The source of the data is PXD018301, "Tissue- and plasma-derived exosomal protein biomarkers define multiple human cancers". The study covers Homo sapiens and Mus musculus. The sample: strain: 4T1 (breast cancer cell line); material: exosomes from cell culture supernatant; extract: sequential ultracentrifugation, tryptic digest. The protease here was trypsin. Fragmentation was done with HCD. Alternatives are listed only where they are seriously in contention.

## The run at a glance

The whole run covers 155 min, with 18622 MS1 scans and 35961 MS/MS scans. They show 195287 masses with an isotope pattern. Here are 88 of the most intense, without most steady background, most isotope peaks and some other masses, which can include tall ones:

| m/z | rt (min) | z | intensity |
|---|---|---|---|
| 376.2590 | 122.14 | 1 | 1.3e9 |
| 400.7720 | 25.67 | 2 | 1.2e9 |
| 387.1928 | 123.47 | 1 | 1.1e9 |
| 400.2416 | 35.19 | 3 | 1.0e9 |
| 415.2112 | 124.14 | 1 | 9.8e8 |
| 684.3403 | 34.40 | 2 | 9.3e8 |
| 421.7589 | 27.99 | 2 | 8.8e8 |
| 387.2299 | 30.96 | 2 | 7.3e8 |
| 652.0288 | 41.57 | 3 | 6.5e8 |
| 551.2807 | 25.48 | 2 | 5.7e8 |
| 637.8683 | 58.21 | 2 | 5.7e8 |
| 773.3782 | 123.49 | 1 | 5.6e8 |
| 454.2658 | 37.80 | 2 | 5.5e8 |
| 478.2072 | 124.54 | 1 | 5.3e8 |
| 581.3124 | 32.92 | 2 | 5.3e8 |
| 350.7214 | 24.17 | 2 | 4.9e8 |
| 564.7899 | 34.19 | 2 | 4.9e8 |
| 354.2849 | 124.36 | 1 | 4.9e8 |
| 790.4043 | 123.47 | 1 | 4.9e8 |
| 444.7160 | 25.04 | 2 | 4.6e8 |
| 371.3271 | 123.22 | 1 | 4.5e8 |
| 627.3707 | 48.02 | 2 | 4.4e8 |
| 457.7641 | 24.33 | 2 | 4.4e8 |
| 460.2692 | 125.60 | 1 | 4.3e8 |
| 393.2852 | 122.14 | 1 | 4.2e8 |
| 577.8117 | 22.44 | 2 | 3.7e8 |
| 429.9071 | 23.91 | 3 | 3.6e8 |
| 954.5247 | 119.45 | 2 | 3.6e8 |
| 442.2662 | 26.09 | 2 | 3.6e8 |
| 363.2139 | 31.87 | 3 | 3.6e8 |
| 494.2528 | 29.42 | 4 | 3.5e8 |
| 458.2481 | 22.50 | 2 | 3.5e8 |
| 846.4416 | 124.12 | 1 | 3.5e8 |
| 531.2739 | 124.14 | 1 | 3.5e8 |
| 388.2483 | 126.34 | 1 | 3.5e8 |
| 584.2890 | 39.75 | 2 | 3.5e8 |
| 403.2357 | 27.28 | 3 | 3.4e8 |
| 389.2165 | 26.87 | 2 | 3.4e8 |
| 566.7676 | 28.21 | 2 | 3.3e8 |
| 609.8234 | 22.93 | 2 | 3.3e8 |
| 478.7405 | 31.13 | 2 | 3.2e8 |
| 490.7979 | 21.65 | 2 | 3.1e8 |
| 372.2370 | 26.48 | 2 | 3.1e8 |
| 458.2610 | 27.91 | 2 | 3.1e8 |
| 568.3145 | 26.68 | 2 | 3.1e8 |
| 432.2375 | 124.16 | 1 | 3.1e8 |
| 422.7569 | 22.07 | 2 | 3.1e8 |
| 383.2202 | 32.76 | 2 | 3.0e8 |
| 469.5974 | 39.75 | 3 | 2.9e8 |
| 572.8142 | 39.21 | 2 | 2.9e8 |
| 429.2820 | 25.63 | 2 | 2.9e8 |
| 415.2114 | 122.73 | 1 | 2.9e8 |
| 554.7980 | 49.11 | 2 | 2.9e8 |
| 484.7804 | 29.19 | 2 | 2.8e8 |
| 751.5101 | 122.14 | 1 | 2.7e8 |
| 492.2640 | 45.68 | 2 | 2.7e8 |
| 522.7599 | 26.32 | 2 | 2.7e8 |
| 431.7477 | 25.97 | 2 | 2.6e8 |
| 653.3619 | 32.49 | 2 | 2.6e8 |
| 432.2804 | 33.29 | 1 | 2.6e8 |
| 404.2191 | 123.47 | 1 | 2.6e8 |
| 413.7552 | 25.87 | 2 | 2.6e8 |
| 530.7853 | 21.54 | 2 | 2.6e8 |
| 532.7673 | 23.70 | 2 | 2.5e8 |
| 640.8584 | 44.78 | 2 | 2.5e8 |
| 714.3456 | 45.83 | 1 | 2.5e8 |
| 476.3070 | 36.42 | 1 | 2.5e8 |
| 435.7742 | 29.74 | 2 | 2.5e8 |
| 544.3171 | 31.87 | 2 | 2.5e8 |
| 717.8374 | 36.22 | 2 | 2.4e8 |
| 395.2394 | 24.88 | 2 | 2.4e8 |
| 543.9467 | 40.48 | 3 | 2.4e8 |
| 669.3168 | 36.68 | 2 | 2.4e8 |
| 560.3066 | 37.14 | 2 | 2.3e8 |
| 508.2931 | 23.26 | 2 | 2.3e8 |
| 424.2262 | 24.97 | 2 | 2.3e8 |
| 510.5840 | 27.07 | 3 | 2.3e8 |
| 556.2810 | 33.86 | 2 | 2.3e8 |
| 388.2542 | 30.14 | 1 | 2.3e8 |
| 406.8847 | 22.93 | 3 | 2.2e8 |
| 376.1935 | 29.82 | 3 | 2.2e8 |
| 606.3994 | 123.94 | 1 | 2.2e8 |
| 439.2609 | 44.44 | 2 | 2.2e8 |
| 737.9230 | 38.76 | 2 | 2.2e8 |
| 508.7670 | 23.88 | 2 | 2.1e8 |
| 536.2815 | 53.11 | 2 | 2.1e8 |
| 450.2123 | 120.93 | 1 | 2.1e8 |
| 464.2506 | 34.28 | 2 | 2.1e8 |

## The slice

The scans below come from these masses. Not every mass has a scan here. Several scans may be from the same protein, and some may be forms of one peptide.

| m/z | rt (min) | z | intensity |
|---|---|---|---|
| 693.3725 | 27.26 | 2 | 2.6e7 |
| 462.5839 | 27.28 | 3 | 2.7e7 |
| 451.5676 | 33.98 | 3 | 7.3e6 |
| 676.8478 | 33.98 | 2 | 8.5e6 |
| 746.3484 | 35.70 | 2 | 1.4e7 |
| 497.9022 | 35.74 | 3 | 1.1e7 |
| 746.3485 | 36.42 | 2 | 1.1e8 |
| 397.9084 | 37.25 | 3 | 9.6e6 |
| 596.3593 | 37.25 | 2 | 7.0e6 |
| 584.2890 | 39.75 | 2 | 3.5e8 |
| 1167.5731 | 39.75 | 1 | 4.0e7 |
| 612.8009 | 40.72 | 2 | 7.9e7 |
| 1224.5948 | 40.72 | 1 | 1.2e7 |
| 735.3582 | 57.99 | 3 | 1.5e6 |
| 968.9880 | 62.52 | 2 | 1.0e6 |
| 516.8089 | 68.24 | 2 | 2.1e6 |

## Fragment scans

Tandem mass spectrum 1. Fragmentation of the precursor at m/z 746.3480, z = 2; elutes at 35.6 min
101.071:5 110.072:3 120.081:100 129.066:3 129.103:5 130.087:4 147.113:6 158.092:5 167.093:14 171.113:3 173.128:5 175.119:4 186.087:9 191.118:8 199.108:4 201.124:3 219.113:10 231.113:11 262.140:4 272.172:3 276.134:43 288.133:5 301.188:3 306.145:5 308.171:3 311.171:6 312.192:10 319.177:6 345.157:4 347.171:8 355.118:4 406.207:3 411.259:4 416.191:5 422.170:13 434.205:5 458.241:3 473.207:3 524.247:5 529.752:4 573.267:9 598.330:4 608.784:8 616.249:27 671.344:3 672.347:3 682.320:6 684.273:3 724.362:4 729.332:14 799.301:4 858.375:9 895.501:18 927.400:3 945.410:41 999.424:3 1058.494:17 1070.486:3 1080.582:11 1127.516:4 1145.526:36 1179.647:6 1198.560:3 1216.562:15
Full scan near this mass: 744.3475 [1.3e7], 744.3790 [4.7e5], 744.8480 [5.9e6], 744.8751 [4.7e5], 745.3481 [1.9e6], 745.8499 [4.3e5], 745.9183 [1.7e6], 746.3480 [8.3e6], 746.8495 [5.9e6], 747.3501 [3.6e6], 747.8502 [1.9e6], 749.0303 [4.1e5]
Candidate peptides:
- GAFASLSELH[Carbamidomethyl]C[Carbamidomethyl]DK, probability 90%
Source protein: Hemoglobin fetal subunit beta (P02081, Bos taurus) (or a close relative), a common contaminant
Fragment annotation: 120.081: imm F, 276.134: b3, 945.410: y7, 1145.526: y9, 616.249: y4, 1058.494: y8, 1216.562: y10, 729.332: y5, 422.170: y3, 219.113: int AF, 573.267: y9++, 858.375: y6, 608.784: y10++, 191.118: int AF-CO, 347.171: b4, 147.113: y1, 682.320: y11++, 319.177: a4, 173.128: int SL-CO, 306.145: int FAS, 101.071: a2, 524.247: int SELH[Carbamidomethyl], 129.103: y1-H2O, 434.205: b5, 288.133: int FAS-H2O, 416.191: b5-H2O, 355.118: int H[Carbamidomethyl]C[Carbamidomethyl], 130.087: y1-NH3, 529.752: y8++, 262.140: y2, 1127.516: y9-H2O, 129.066: b2, 927.400: y7-H2O, 406.207: a5, 201.124: int SL, 308.171: int LH[Carbamidomethyl], 110.072: imm H, 1198.560: y10-H2O, 473.207: y7++

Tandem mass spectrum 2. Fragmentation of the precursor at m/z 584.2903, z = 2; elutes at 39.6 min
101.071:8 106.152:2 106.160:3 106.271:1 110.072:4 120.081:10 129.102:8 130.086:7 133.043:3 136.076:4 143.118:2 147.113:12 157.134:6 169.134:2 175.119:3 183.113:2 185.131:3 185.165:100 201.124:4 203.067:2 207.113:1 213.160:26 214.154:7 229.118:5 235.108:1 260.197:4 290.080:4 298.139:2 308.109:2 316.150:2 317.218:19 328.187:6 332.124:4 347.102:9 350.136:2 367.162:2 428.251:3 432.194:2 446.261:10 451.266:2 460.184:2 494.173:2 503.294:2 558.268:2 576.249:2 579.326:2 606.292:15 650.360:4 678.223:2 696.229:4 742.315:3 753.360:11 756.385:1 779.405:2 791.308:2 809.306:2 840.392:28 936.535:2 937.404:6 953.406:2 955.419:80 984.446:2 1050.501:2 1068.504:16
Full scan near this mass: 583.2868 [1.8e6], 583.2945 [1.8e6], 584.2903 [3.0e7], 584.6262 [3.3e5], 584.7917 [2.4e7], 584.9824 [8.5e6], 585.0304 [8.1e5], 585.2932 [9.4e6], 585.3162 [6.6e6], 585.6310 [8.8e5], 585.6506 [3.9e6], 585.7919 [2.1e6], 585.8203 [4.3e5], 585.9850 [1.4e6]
Candidate peptides:
- VLDSFC[Carbamidomethyl]EGLK, probability 99%
Source protein: Hemoglobin fetal subunit beta (P02081, Bos taurus) (or a close relative), a common contaminant
Fragment annotation: 185.165: a2, 955.419: y8, 840.392: y7, 213.160: b2, 317.218: y3, 1068.504: y9, 606.292: y5, 147.113: y1, 753.360: y6, 446.261: y4, 120.081: imm F, 347.102: int C[Carbamidomethyl]EG, 129.102: y1-H2O, 130.086: y1-NH3, 937.404: y8-H2O, 328.187: b3, 229.118: int LD, 260.197: y2, 290.080: int C[Carbamidomethyl]E, 201.124: int LD-CO, 332.124: int DSF-H2O, 133.043: imm C(cam), 428.251: y4-H2O, 203.067: int DS, 1050.501: y9-H2O, 308.109: int FC[Carbamidomethyl], 494.173: int FC[Carbamidomethyl]EG, 460.184: int C[Carbamidomethyl]EGL, 350.136: int DSF, 316.150: int LDS, 298.139: int LDS-H2O, 207.113: int SF-CO, 235.108: int SF

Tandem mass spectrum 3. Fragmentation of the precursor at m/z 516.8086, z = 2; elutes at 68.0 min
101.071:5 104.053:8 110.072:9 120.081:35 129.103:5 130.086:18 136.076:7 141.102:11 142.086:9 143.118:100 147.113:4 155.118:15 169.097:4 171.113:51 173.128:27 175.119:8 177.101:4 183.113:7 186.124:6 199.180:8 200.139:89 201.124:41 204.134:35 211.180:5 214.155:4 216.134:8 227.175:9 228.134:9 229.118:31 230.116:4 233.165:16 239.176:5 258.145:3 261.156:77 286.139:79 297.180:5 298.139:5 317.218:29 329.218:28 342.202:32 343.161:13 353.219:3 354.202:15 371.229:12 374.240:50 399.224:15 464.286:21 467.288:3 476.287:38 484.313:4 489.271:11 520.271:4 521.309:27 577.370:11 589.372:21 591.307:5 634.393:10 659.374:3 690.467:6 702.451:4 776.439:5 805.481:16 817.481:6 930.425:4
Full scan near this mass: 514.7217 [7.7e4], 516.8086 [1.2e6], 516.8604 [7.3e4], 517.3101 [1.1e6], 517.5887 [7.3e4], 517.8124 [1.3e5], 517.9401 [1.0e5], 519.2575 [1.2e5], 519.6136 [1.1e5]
Candidate peptides:
- GLDLLFLKGG, probability 98%
Source protein: a variant or close relative of MLV-related proviral Env polyprotein (P10404)
Fragment annotation: 143.118: a2, 286.139: b3, 261.156: y3, 171.113: b2, 374.240: y4, 120.081: imm F, 342.202: int LDL, 521.309: y5, 399.224: b4, 371.229: a4, 489.271: int DLLF, 634.393: y6, 659.374: b6, 258.145: a3

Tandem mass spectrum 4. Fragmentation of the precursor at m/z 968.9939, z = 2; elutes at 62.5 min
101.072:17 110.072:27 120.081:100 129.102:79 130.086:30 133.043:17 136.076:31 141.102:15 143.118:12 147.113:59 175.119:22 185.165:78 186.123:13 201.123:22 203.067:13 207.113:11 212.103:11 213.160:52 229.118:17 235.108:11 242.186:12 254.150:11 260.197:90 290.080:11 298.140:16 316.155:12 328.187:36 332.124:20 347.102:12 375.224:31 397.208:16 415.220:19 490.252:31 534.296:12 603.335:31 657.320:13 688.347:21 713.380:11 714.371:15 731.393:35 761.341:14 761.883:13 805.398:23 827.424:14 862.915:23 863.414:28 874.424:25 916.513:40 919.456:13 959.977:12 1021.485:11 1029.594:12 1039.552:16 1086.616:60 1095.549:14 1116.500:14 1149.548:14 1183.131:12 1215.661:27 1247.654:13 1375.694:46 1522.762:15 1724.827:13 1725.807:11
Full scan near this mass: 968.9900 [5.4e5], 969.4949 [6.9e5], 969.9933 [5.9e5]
Relative to scan 2, this peptide measures about 769.41 Da heavier. The peaks in common include scan 2's b2, b3, y1 and y2. Shifted by that mass: scan 2's y3 to 1086.616 (y9 here), y4 to 1215.661 (y10 here), y5 to 1375.694 (y11 here), y6 to 1522.762 (y12 here), y8 to 1724.827 (y14 here).
Candidate peptides:
- VLDSFC[Carbamidomethyl]EGLK[Carbamidomethyl]QLDDLK, probability 75%
Source protein: Hemoglobin fetal subunit beta (P02081, Bos taurus) (or a close relative), a common contaminant, if the peptide is right
Fragment annotation: 120.081: imm F, 260.197: y2, 129.102: y1-H2O, 185.165: a2, 1086.616: y9, 147.113: y1, 213.160: b2, 1375.694: y11, 916.513: y7, 328.187: b3, 731.393: y6, 490.252: y4, 375.224: y3, 603.335: y5, 130.086: y1-NH3, 863.414: y14++ isotope, 1215.661: y10, 805.398: y13++, 862.915: y14++, 201.123: int LD-CO, 688.347: y11++, 415.220: b4, 101.072: imm Q, 229.118: int LD, 133.043: imm C(cam), 397.208: b4-H2O, 1522.762: y12, 714.371: y6-NH3, 203.067: int DS, 761.883: y12++, 1724.827: y14, 919.456: y15++, 242.186: y2-H2O, 1029.594: y8, 347.102: int C[Carbamidomethyl]EG, 959.977: parent-H2O++, 235.108: int SF, 207.113: int SF-CO, 713.380: y6-H2O, 290.080: int C[Carbamidomethyl]E

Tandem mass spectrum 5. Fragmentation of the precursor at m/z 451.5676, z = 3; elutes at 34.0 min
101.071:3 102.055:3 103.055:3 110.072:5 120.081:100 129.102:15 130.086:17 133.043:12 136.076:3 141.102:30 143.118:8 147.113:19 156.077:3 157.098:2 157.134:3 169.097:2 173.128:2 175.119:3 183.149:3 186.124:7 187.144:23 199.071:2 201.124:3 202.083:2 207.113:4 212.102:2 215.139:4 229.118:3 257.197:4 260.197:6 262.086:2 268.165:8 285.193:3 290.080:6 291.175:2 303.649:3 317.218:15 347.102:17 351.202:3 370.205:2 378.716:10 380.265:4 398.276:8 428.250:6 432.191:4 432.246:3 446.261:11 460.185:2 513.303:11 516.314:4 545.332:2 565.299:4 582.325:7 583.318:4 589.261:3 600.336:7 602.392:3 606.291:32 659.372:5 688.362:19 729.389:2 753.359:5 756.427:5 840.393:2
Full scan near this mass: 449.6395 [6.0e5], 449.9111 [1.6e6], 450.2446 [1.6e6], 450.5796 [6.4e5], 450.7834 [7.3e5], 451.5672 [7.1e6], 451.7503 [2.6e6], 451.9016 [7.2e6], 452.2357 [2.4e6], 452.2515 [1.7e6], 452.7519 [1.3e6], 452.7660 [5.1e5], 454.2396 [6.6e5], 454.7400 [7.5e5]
Against scan 2, the neutral mass is about 185.11 Da heavier. Shared peaks include that scan's y1, y2, y3, y4, y5, y6 and y7. Shifted by that mass: scan 2's b2 to 398.276 (b3 here), b3 to 513.303 (b4 here).
Candidate peptides:
- [Carbamidomethyl]-KVLDSFC[Carbamidomethyl]EGLK, probability 80%
- K[Carbamidomethyl]VLDSFC[Carbamidomethyl]EGLK, probability 5%
Localization is not certain.
Source protein: Hemoglobin fetal subunit beta (P02081, Bos taurus) (or a close relative), a common contaminant
Fragment annotation (first sequence): 120.081: imm F, 606.291: y5, 147.113: y1, 130.086: y1-NH3, 347.102: int C[Carbamidomethyl]EG, 129.102: y1-H2O, 317.218: y3, 133.043: imm C(cam), 446.261: y4, 513.303: b4, 268.165: b2-NH3, 398.276: b3, 600.336: b5, 186.124: b1, 582.325: b5-H2O, 428.250: y4-H2O, 260.197: y2, 290.080: int C[Carbamidomethyl]E, 753.359: y6, 257.197: a2, 380.265: b3-H2O, 285.193: b2, 201.124: int LD-CO, 229.118: int LD, 102.055: imm E, 303.649: y5++, 589.261: y5-NH3, 460.185: int C[Carbamidomethyl]EGL, 729.389: b6-H2O, 840.393: y7, 262.086: int C[Carbamidomethyl]E-CO

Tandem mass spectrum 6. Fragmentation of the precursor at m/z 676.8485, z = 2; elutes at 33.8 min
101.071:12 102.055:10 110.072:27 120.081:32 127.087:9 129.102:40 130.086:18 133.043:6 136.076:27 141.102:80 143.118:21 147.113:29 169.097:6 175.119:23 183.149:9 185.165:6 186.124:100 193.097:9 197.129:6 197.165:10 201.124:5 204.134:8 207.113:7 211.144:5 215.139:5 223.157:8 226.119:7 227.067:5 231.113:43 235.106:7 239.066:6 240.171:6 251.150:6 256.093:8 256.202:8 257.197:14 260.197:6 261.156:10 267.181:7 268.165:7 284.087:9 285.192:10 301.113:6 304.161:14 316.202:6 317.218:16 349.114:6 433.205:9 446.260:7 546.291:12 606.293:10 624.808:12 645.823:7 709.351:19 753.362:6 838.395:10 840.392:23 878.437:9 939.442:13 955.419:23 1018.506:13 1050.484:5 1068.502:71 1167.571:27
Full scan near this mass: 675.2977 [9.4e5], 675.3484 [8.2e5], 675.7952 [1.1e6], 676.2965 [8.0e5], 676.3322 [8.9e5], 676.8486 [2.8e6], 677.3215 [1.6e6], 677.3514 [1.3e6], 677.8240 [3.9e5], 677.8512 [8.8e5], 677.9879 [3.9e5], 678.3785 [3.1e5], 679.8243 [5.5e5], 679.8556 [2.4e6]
Compared with scan 2, this peptide measures about 185.12 Da heavier. The peaks in common include scan 2's y2, y3, y4, y5, y6, y7, y8 and y9.
Candidate peptides:
- [Carbamidomethyl]-KVLDSFC[Carbamidomethyl]EGLK, probability 75%
- K[Carbamidomethyl]VLDSFC[Carbamidomethyl]EGLK, probability 15%
Localization is not certain.
Source protein: Hemoglobin fetal subunit beta (P02081, Bos taurus) (or a close relative), a common contaminant
Fragment annotation (first sequence): 186.124: b1, 1068.502: y9, 129.102: y1-H2O, 120.081: imm F, 147.113: y1, 1167.571: y10, 955.419: y8, 840.392: y7, 130.086: y1-NH3, 317.218: y3, 257.197: a2, 606.293: y5, 102.055: imm E, 285.192: b2, 446.260: y4, 267.181: b2-H2O, 268.165: b2-NH3, 207.113: int SF-CO, 235.106: int SF, 133.043: imm C(cam), 260.197: y2, 753.362: y6, 1050.484: y9-H2O

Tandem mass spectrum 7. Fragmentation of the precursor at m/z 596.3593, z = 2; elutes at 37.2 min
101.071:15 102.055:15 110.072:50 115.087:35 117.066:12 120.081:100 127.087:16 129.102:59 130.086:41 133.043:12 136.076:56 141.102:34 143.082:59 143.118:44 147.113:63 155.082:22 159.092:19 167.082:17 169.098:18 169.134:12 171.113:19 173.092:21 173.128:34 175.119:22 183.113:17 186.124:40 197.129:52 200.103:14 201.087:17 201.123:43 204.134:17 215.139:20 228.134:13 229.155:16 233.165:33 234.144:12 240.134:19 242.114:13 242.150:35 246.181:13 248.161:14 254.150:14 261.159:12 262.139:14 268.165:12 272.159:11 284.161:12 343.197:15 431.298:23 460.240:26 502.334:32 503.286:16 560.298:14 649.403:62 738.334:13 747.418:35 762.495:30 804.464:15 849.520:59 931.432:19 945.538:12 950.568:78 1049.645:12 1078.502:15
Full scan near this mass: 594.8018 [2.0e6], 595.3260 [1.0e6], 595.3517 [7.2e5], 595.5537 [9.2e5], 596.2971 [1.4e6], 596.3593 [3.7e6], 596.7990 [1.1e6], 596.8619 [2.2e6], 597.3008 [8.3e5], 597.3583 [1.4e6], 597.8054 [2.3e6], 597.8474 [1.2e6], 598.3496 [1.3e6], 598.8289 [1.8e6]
Candidate peptides:
- AAVTSLFAK[Carbamidomethyl]VK, probability 90%
Source protein: Hemoglobin fetal subunit beta (P02081, Bos taurus) (or a close relative), a common contaminant
Fragment annotation: 120.081: imm F, 950.568: y8, 147.113: y1, 649.403: y5, 849.520: y7, 143.082: b2, 129.102: y1-H2O, 130.086: y1-NH3, 242.150: b3, 115.087: a2, 502.334: y4, 431.298: y3, 229.155: y2-NH3, 343.197: b4, 254.150: int AVT-H2O, 246.181: y2, 1049.645: y9, 272.159: int AVT

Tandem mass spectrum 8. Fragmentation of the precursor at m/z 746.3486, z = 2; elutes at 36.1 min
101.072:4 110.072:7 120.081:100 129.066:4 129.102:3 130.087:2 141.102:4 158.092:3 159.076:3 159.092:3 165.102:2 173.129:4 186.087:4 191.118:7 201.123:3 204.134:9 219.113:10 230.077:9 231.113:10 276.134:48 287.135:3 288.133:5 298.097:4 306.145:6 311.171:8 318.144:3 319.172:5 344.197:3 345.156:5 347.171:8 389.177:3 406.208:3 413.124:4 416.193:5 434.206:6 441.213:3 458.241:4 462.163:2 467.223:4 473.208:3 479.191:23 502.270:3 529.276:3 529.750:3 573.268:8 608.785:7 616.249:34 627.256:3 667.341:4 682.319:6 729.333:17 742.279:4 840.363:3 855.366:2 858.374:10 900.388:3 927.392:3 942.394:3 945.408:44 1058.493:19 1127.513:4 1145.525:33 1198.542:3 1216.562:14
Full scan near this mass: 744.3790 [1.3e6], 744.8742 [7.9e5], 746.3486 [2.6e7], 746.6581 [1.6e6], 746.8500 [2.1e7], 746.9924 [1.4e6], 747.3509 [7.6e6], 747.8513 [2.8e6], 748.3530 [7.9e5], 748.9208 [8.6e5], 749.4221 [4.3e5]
Same precursor as scan 1 and at about the same time. A modification may sit on another residue here, which would move the fragments between the two sites. Shared peaks include that scan's y7++, y8, y8++, y9, y9++, y10, y10++ and y11++.
Candidate peptides:
- GAFASLSELHC[Carbamidomethyl]D[Carbamidomethyl]K, probability 70%
Source protein: Hemoglobin fetal subunit beta (P02081, Bos taurus) (or a close relative), a common contaminant, if the peptide is right
Fragment annotation: 120.081: imm F, 276.134: b3, 945.408: y7, 616.249: y4, 1145.525: y9, 479.191: y3, 1058.493: y8, 729.333: y5, 1216.562: y10, 858.374: y6, 219.113: int AF, 347.171: b4, 573.268: y9++, 191.118: int AF-CO, 110.072: imm H, 608.785: y10++, 306.145: int FAS, 434.206: b5, 682.319: y11++, 416.193: b5-H2O, 288.133: int FAS-H2O, 298.097: int HC[Carbamidomethyl], 173.129: int SL-CO, 467.223: int SELH, 1127.513: y9-H2O, 101.072: a2, 129.066: b2, 406.208: a5, 529.750: y8++, 840.363: y6-H2O, 529.276: b6-H2O, 473.208: y7++, 201.123: int SL, 129.102: y1-H2O, 927.392: y7-H2O, 159.076: int AS, 1198.542: y10-H2O, 130.087: y1-NH3, 462.163: y3-NH3

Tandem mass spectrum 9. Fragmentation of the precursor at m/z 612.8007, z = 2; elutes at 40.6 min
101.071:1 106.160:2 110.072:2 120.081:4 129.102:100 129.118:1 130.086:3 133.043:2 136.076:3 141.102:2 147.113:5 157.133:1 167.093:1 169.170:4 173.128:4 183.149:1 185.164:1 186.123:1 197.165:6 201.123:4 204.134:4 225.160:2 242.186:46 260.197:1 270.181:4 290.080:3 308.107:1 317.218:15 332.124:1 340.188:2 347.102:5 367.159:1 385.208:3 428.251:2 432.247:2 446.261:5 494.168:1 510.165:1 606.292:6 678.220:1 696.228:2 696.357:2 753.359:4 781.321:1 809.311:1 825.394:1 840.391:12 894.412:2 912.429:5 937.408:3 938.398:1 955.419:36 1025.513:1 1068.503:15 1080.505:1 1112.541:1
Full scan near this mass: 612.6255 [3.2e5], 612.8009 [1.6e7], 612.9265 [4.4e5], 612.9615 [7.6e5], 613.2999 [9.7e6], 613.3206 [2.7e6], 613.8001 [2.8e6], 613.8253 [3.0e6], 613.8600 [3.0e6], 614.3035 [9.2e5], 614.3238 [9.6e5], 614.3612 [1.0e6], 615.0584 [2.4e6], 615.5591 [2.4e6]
Against scan 2, this peptide measures about 57.02 Da heavier. Recurring here: that scan's y2, y3, y4, y5, y6, y7, y8 and y9. Moved by the same mass: that scan's b2 to 270.181, b3 to 385.208.
Candidate peptides:
- [Carbamidomethyl]-VLDSFC[Carbamidomethyl]EGLK, probability 85%
Source protein: Hemoglobin fetal subunit beta (P02081, Bos taurus) (or a close relative), a common contaminant
Fragment annotation: 129.102: a1, 242.186: a2, 955.419: y8, 1068.503: y9, 317.218: y3, 840.391: y7, 606.292: y5, 147.113: y1, 446.261: y4, 347.102: int C[Carbamidomethyl]EG, 120.081: imm F, 753.359: y6, 270.181: b2, 937.408: y8-H2O, 130.086: y1-NH3, 290.080: int C[Carbamidomethyl]E, 385.208: b3, 133.043: imm C(cam), 428.251: y4-H2O, 938.398: y8-NH3, 260.197: y2, 308.107: int FC[Carbamidomethyl], 510.165: int DSFC[Carbamidomethyl], 494.168: int FC[Carbamidomethyl]EG

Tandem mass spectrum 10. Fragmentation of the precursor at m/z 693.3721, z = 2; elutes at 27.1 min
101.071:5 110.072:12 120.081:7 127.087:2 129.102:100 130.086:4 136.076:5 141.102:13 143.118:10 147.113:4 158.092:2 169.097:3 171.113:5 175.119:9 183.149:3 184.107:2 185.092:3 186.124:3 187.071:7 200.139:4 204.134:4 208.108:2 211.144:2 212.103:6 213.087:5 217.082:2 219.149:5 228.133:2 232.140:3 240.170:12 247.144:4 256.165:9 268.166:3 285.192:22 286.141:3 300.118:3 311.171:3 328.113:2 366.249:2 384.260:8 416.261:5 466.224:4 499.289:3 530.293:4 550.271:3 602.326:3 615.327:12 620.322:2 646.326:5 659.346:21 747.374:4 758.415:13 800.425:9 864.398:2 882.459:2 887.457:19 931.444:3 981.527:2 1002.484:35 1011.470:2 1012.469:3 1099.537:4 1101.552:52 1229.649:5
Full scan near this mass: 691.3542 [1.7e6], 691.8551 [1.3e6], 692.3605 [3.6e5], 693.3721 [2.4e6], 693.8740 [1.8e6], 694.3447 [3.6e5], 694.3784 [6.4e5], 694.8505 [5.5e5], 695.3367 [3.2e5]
Candidate peptides:
- [Carbamidomethyl]-VKVDEVGGEALGR, probability 85%
Source protein: Hemoglobin fetal subunit beta (P02081, Bos taurus) (or a close relative), a common contaminant
Fragment annotation: 129.102: a1, 1101.552: y11, 1002.484: y10, 285.192: b2, 659.346: y7, 887.457: y9, 758.415: y8, 615.327: y12++, 143.118: int LG-CO, 175.119: y1, 384.260: b3, 187.071: int GE, 416.261: y4, 1229.649: y12, 171.113: int LG, 602.326: y6, 232.140: y2, 268.166: b2-NH3, 286.141: int EVG, 499.289: b4, 158.092: y1-NH3, 366.249: b3-H2O

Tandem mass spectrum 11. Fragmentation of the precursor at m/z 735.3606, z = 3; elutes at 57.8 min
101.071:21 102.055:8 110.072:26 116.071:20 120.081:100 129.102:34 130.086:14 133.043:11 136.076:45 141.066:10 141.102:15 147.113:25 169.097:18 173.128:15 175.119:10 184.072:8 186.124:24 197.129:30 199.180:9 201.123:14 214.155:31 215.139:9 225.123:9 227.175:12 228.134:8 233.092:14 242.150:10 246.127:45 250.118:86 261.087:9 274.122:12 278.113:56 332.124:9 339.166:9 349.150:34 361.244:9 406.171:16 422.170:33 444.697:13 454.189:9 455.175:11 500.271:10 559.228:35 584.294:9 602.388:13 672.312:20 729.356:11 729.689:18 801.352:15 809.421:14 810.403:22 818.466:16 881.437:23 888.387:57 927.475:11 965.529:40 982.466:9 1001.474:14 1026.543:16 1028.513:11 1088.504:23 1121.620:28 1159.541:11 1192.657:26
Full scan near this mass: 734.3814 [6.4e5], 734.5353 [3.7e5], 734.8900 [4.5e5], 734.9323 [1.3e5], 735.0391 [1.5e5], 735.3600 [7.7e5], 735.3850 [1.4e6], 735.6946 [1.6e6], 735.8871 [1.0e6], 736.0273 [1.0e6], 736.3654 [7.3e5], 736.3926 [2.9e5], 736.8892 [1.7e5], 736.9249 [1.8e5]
Candidate peptides:
- QLDDLK[Carbamidomethyl]GAFASLSELHC[Carbamidomethyl]DK, probability 70%
Source protein: Hemoglobin fetal subunit beta (P02081, Bos taurus) (or a close relative), a common contaminant, if the peptide is right
Fragment annotation: 120.081: imm F, 888.387: y7, 559.228: y4, 129.102: y1-H2O, 422.170: y3, 214.155: a2, 110.072: imm H, 147.113: y1, 1088.504: y9, 881.437: b8-NH3, 810.403: y14++, 101.071: a1, 672.312: y5, 729.689: parent-NH3+++, 173.128: int SL-CO, 801.352: y6, 130.086: y1-NH3, 1001.474: y8, 201.123: int SL, 809.421: b7-H2O, 444.697: y7++, 455.175: b4-NH3, 133.043: imm C(cam), 1159.541: y10, 1028.513: b9-NH3, 729.356: parent-H2O+++, 242.150: b2, 225.123: b2-NH3, 454.189: b4-H2O, 339.166: b3-H2O, 102.055: imm E

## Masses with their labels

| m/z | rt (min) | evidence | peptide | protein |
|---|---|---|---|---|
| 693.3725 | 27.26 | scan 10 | [Carbamidomethyl]-VKVDEVGGEALGR | Hemoglobin fetal subunit beta (P02081) of Bos taurus (or a close relative), a contaminant |
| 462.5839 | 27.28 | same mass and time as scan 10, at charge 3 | [Carbamidomethyl]-VKVDEVGGEALGR | Hemoglobin fetal subunit beta (P02081) of Bos taurus (or a close relative), a contaminant |
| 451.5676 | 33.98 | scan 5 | [Carbamidomethyl]-KVLDSFC[Carbamidomethyl]EGLK (site uncertain) | Hemoglobin fetal subunit beta (P02081) of Bos taurus (or a close relative), a contaminant |
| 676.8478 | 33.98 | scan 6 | [Carbamidomethyl]-KVLDSFC[Carbamidomethyl]EGLK (site uncertain) | Hemoglobin fetal subunit beta (P02081) of Bos taurus (or a close relative), a contaminant |
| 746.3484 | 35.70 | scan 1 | GAFASLSELH[Carbamidomethyl]C[Carbamidomethyl]DK | Hemoglobin fetal subunit beta (P02081) of Bos taurus (or a close relative), a contaminant |
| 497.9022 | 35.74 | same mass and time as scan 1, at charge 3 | GAFASLSELH[Carbamidomethyl]C[Carbamidomethyl]DK | Hemoglobin fetal subunit beta (P02081) of Bos taurus (or a close relative), a contaminant |
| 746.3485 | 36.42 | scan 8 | GAFASLSELHC[Carbamidomethyl]D[Carbamidomethyl]K (uncertain) | Hemoglobin fetal subunit beta (P02081) of Bos taurus (or a close relative), a contaminant, if the peptide is right |
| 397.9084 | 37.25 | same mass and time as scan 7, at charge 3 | AAVTSLFAK[Carbamidomethyl]VK | Hemoglobin fetal subunit beta (P02081) of Bos taurus (or a close relative), a contaminant |
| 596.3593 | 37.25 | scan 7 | AAVTSLFAK[Carbamidomethyl]VK | Hemoglobin fetal subunit beta (P02081) of Bos taurus (or a close relative), a contaminant |
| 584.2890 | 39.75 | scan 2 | VLDSFC[Carbamidomethyl]EGLK | Hemoglobin fetal subunit beta (P02081) of Bos taurus (or a close relative), a contaminant |
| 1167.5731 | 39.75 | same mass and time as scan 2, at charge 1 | VLDSFC[Carbamidomethyl]EGLK | Hemoglobin fetal subunit beta (P02081) of Bos taurus (or a close relative), a contaminant |
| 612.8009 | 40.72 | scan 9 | [Carbamidomethyl]-VLDSFC[Carbamidomethyl]EGLK | Hemoglobin fetal subunit beta (P02081) of Bos taurus (or a close relative), a contaminant |
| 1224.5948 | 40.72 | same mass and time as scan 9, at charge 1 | [Carbamidomethyl]-VLDSFC[Carbamidomethyl]EGLK | Hemoglobin fetal subunit beta (P02081) of Bos taurus (or a close relative), a contaminant |
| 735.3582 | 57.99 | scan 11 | QLDDLK[Carbamidomethyl]GAFASLSELHC[Carbamidomethyl]DK (uncertain) | Hemoglobin fetal subunit beta (P02081) of Bos taurus (or a close relative), a contaminant, if the peptide is right |
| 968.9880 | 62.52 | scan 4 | VLDSFC[Carbamidomethyl]EGLK[Carbamidomethyl]QLDDLK (uncertain) | Hemoglobin fetal subunit beta (P02081) of Bos taurus (or a close relative), a contaminant, if the peptide is right |
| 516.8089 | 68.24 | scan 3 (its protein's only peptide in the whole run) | GLDLLFLKGG | a variant or close relative of MLV-related proviral Env polyprotein (P10404) (rests on one peptide) |

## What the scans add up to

- Scans 1, 2, 5, 6, 7, 9 and 10: 5 peptides of Hemoglobin fetal subunit beta (P02081, Bos taurus), a common contaminant. These scans cover residues 8-29, 65-75 and 82-94 of its 145 residues. Scans 4, 8 and 11 may belong here too.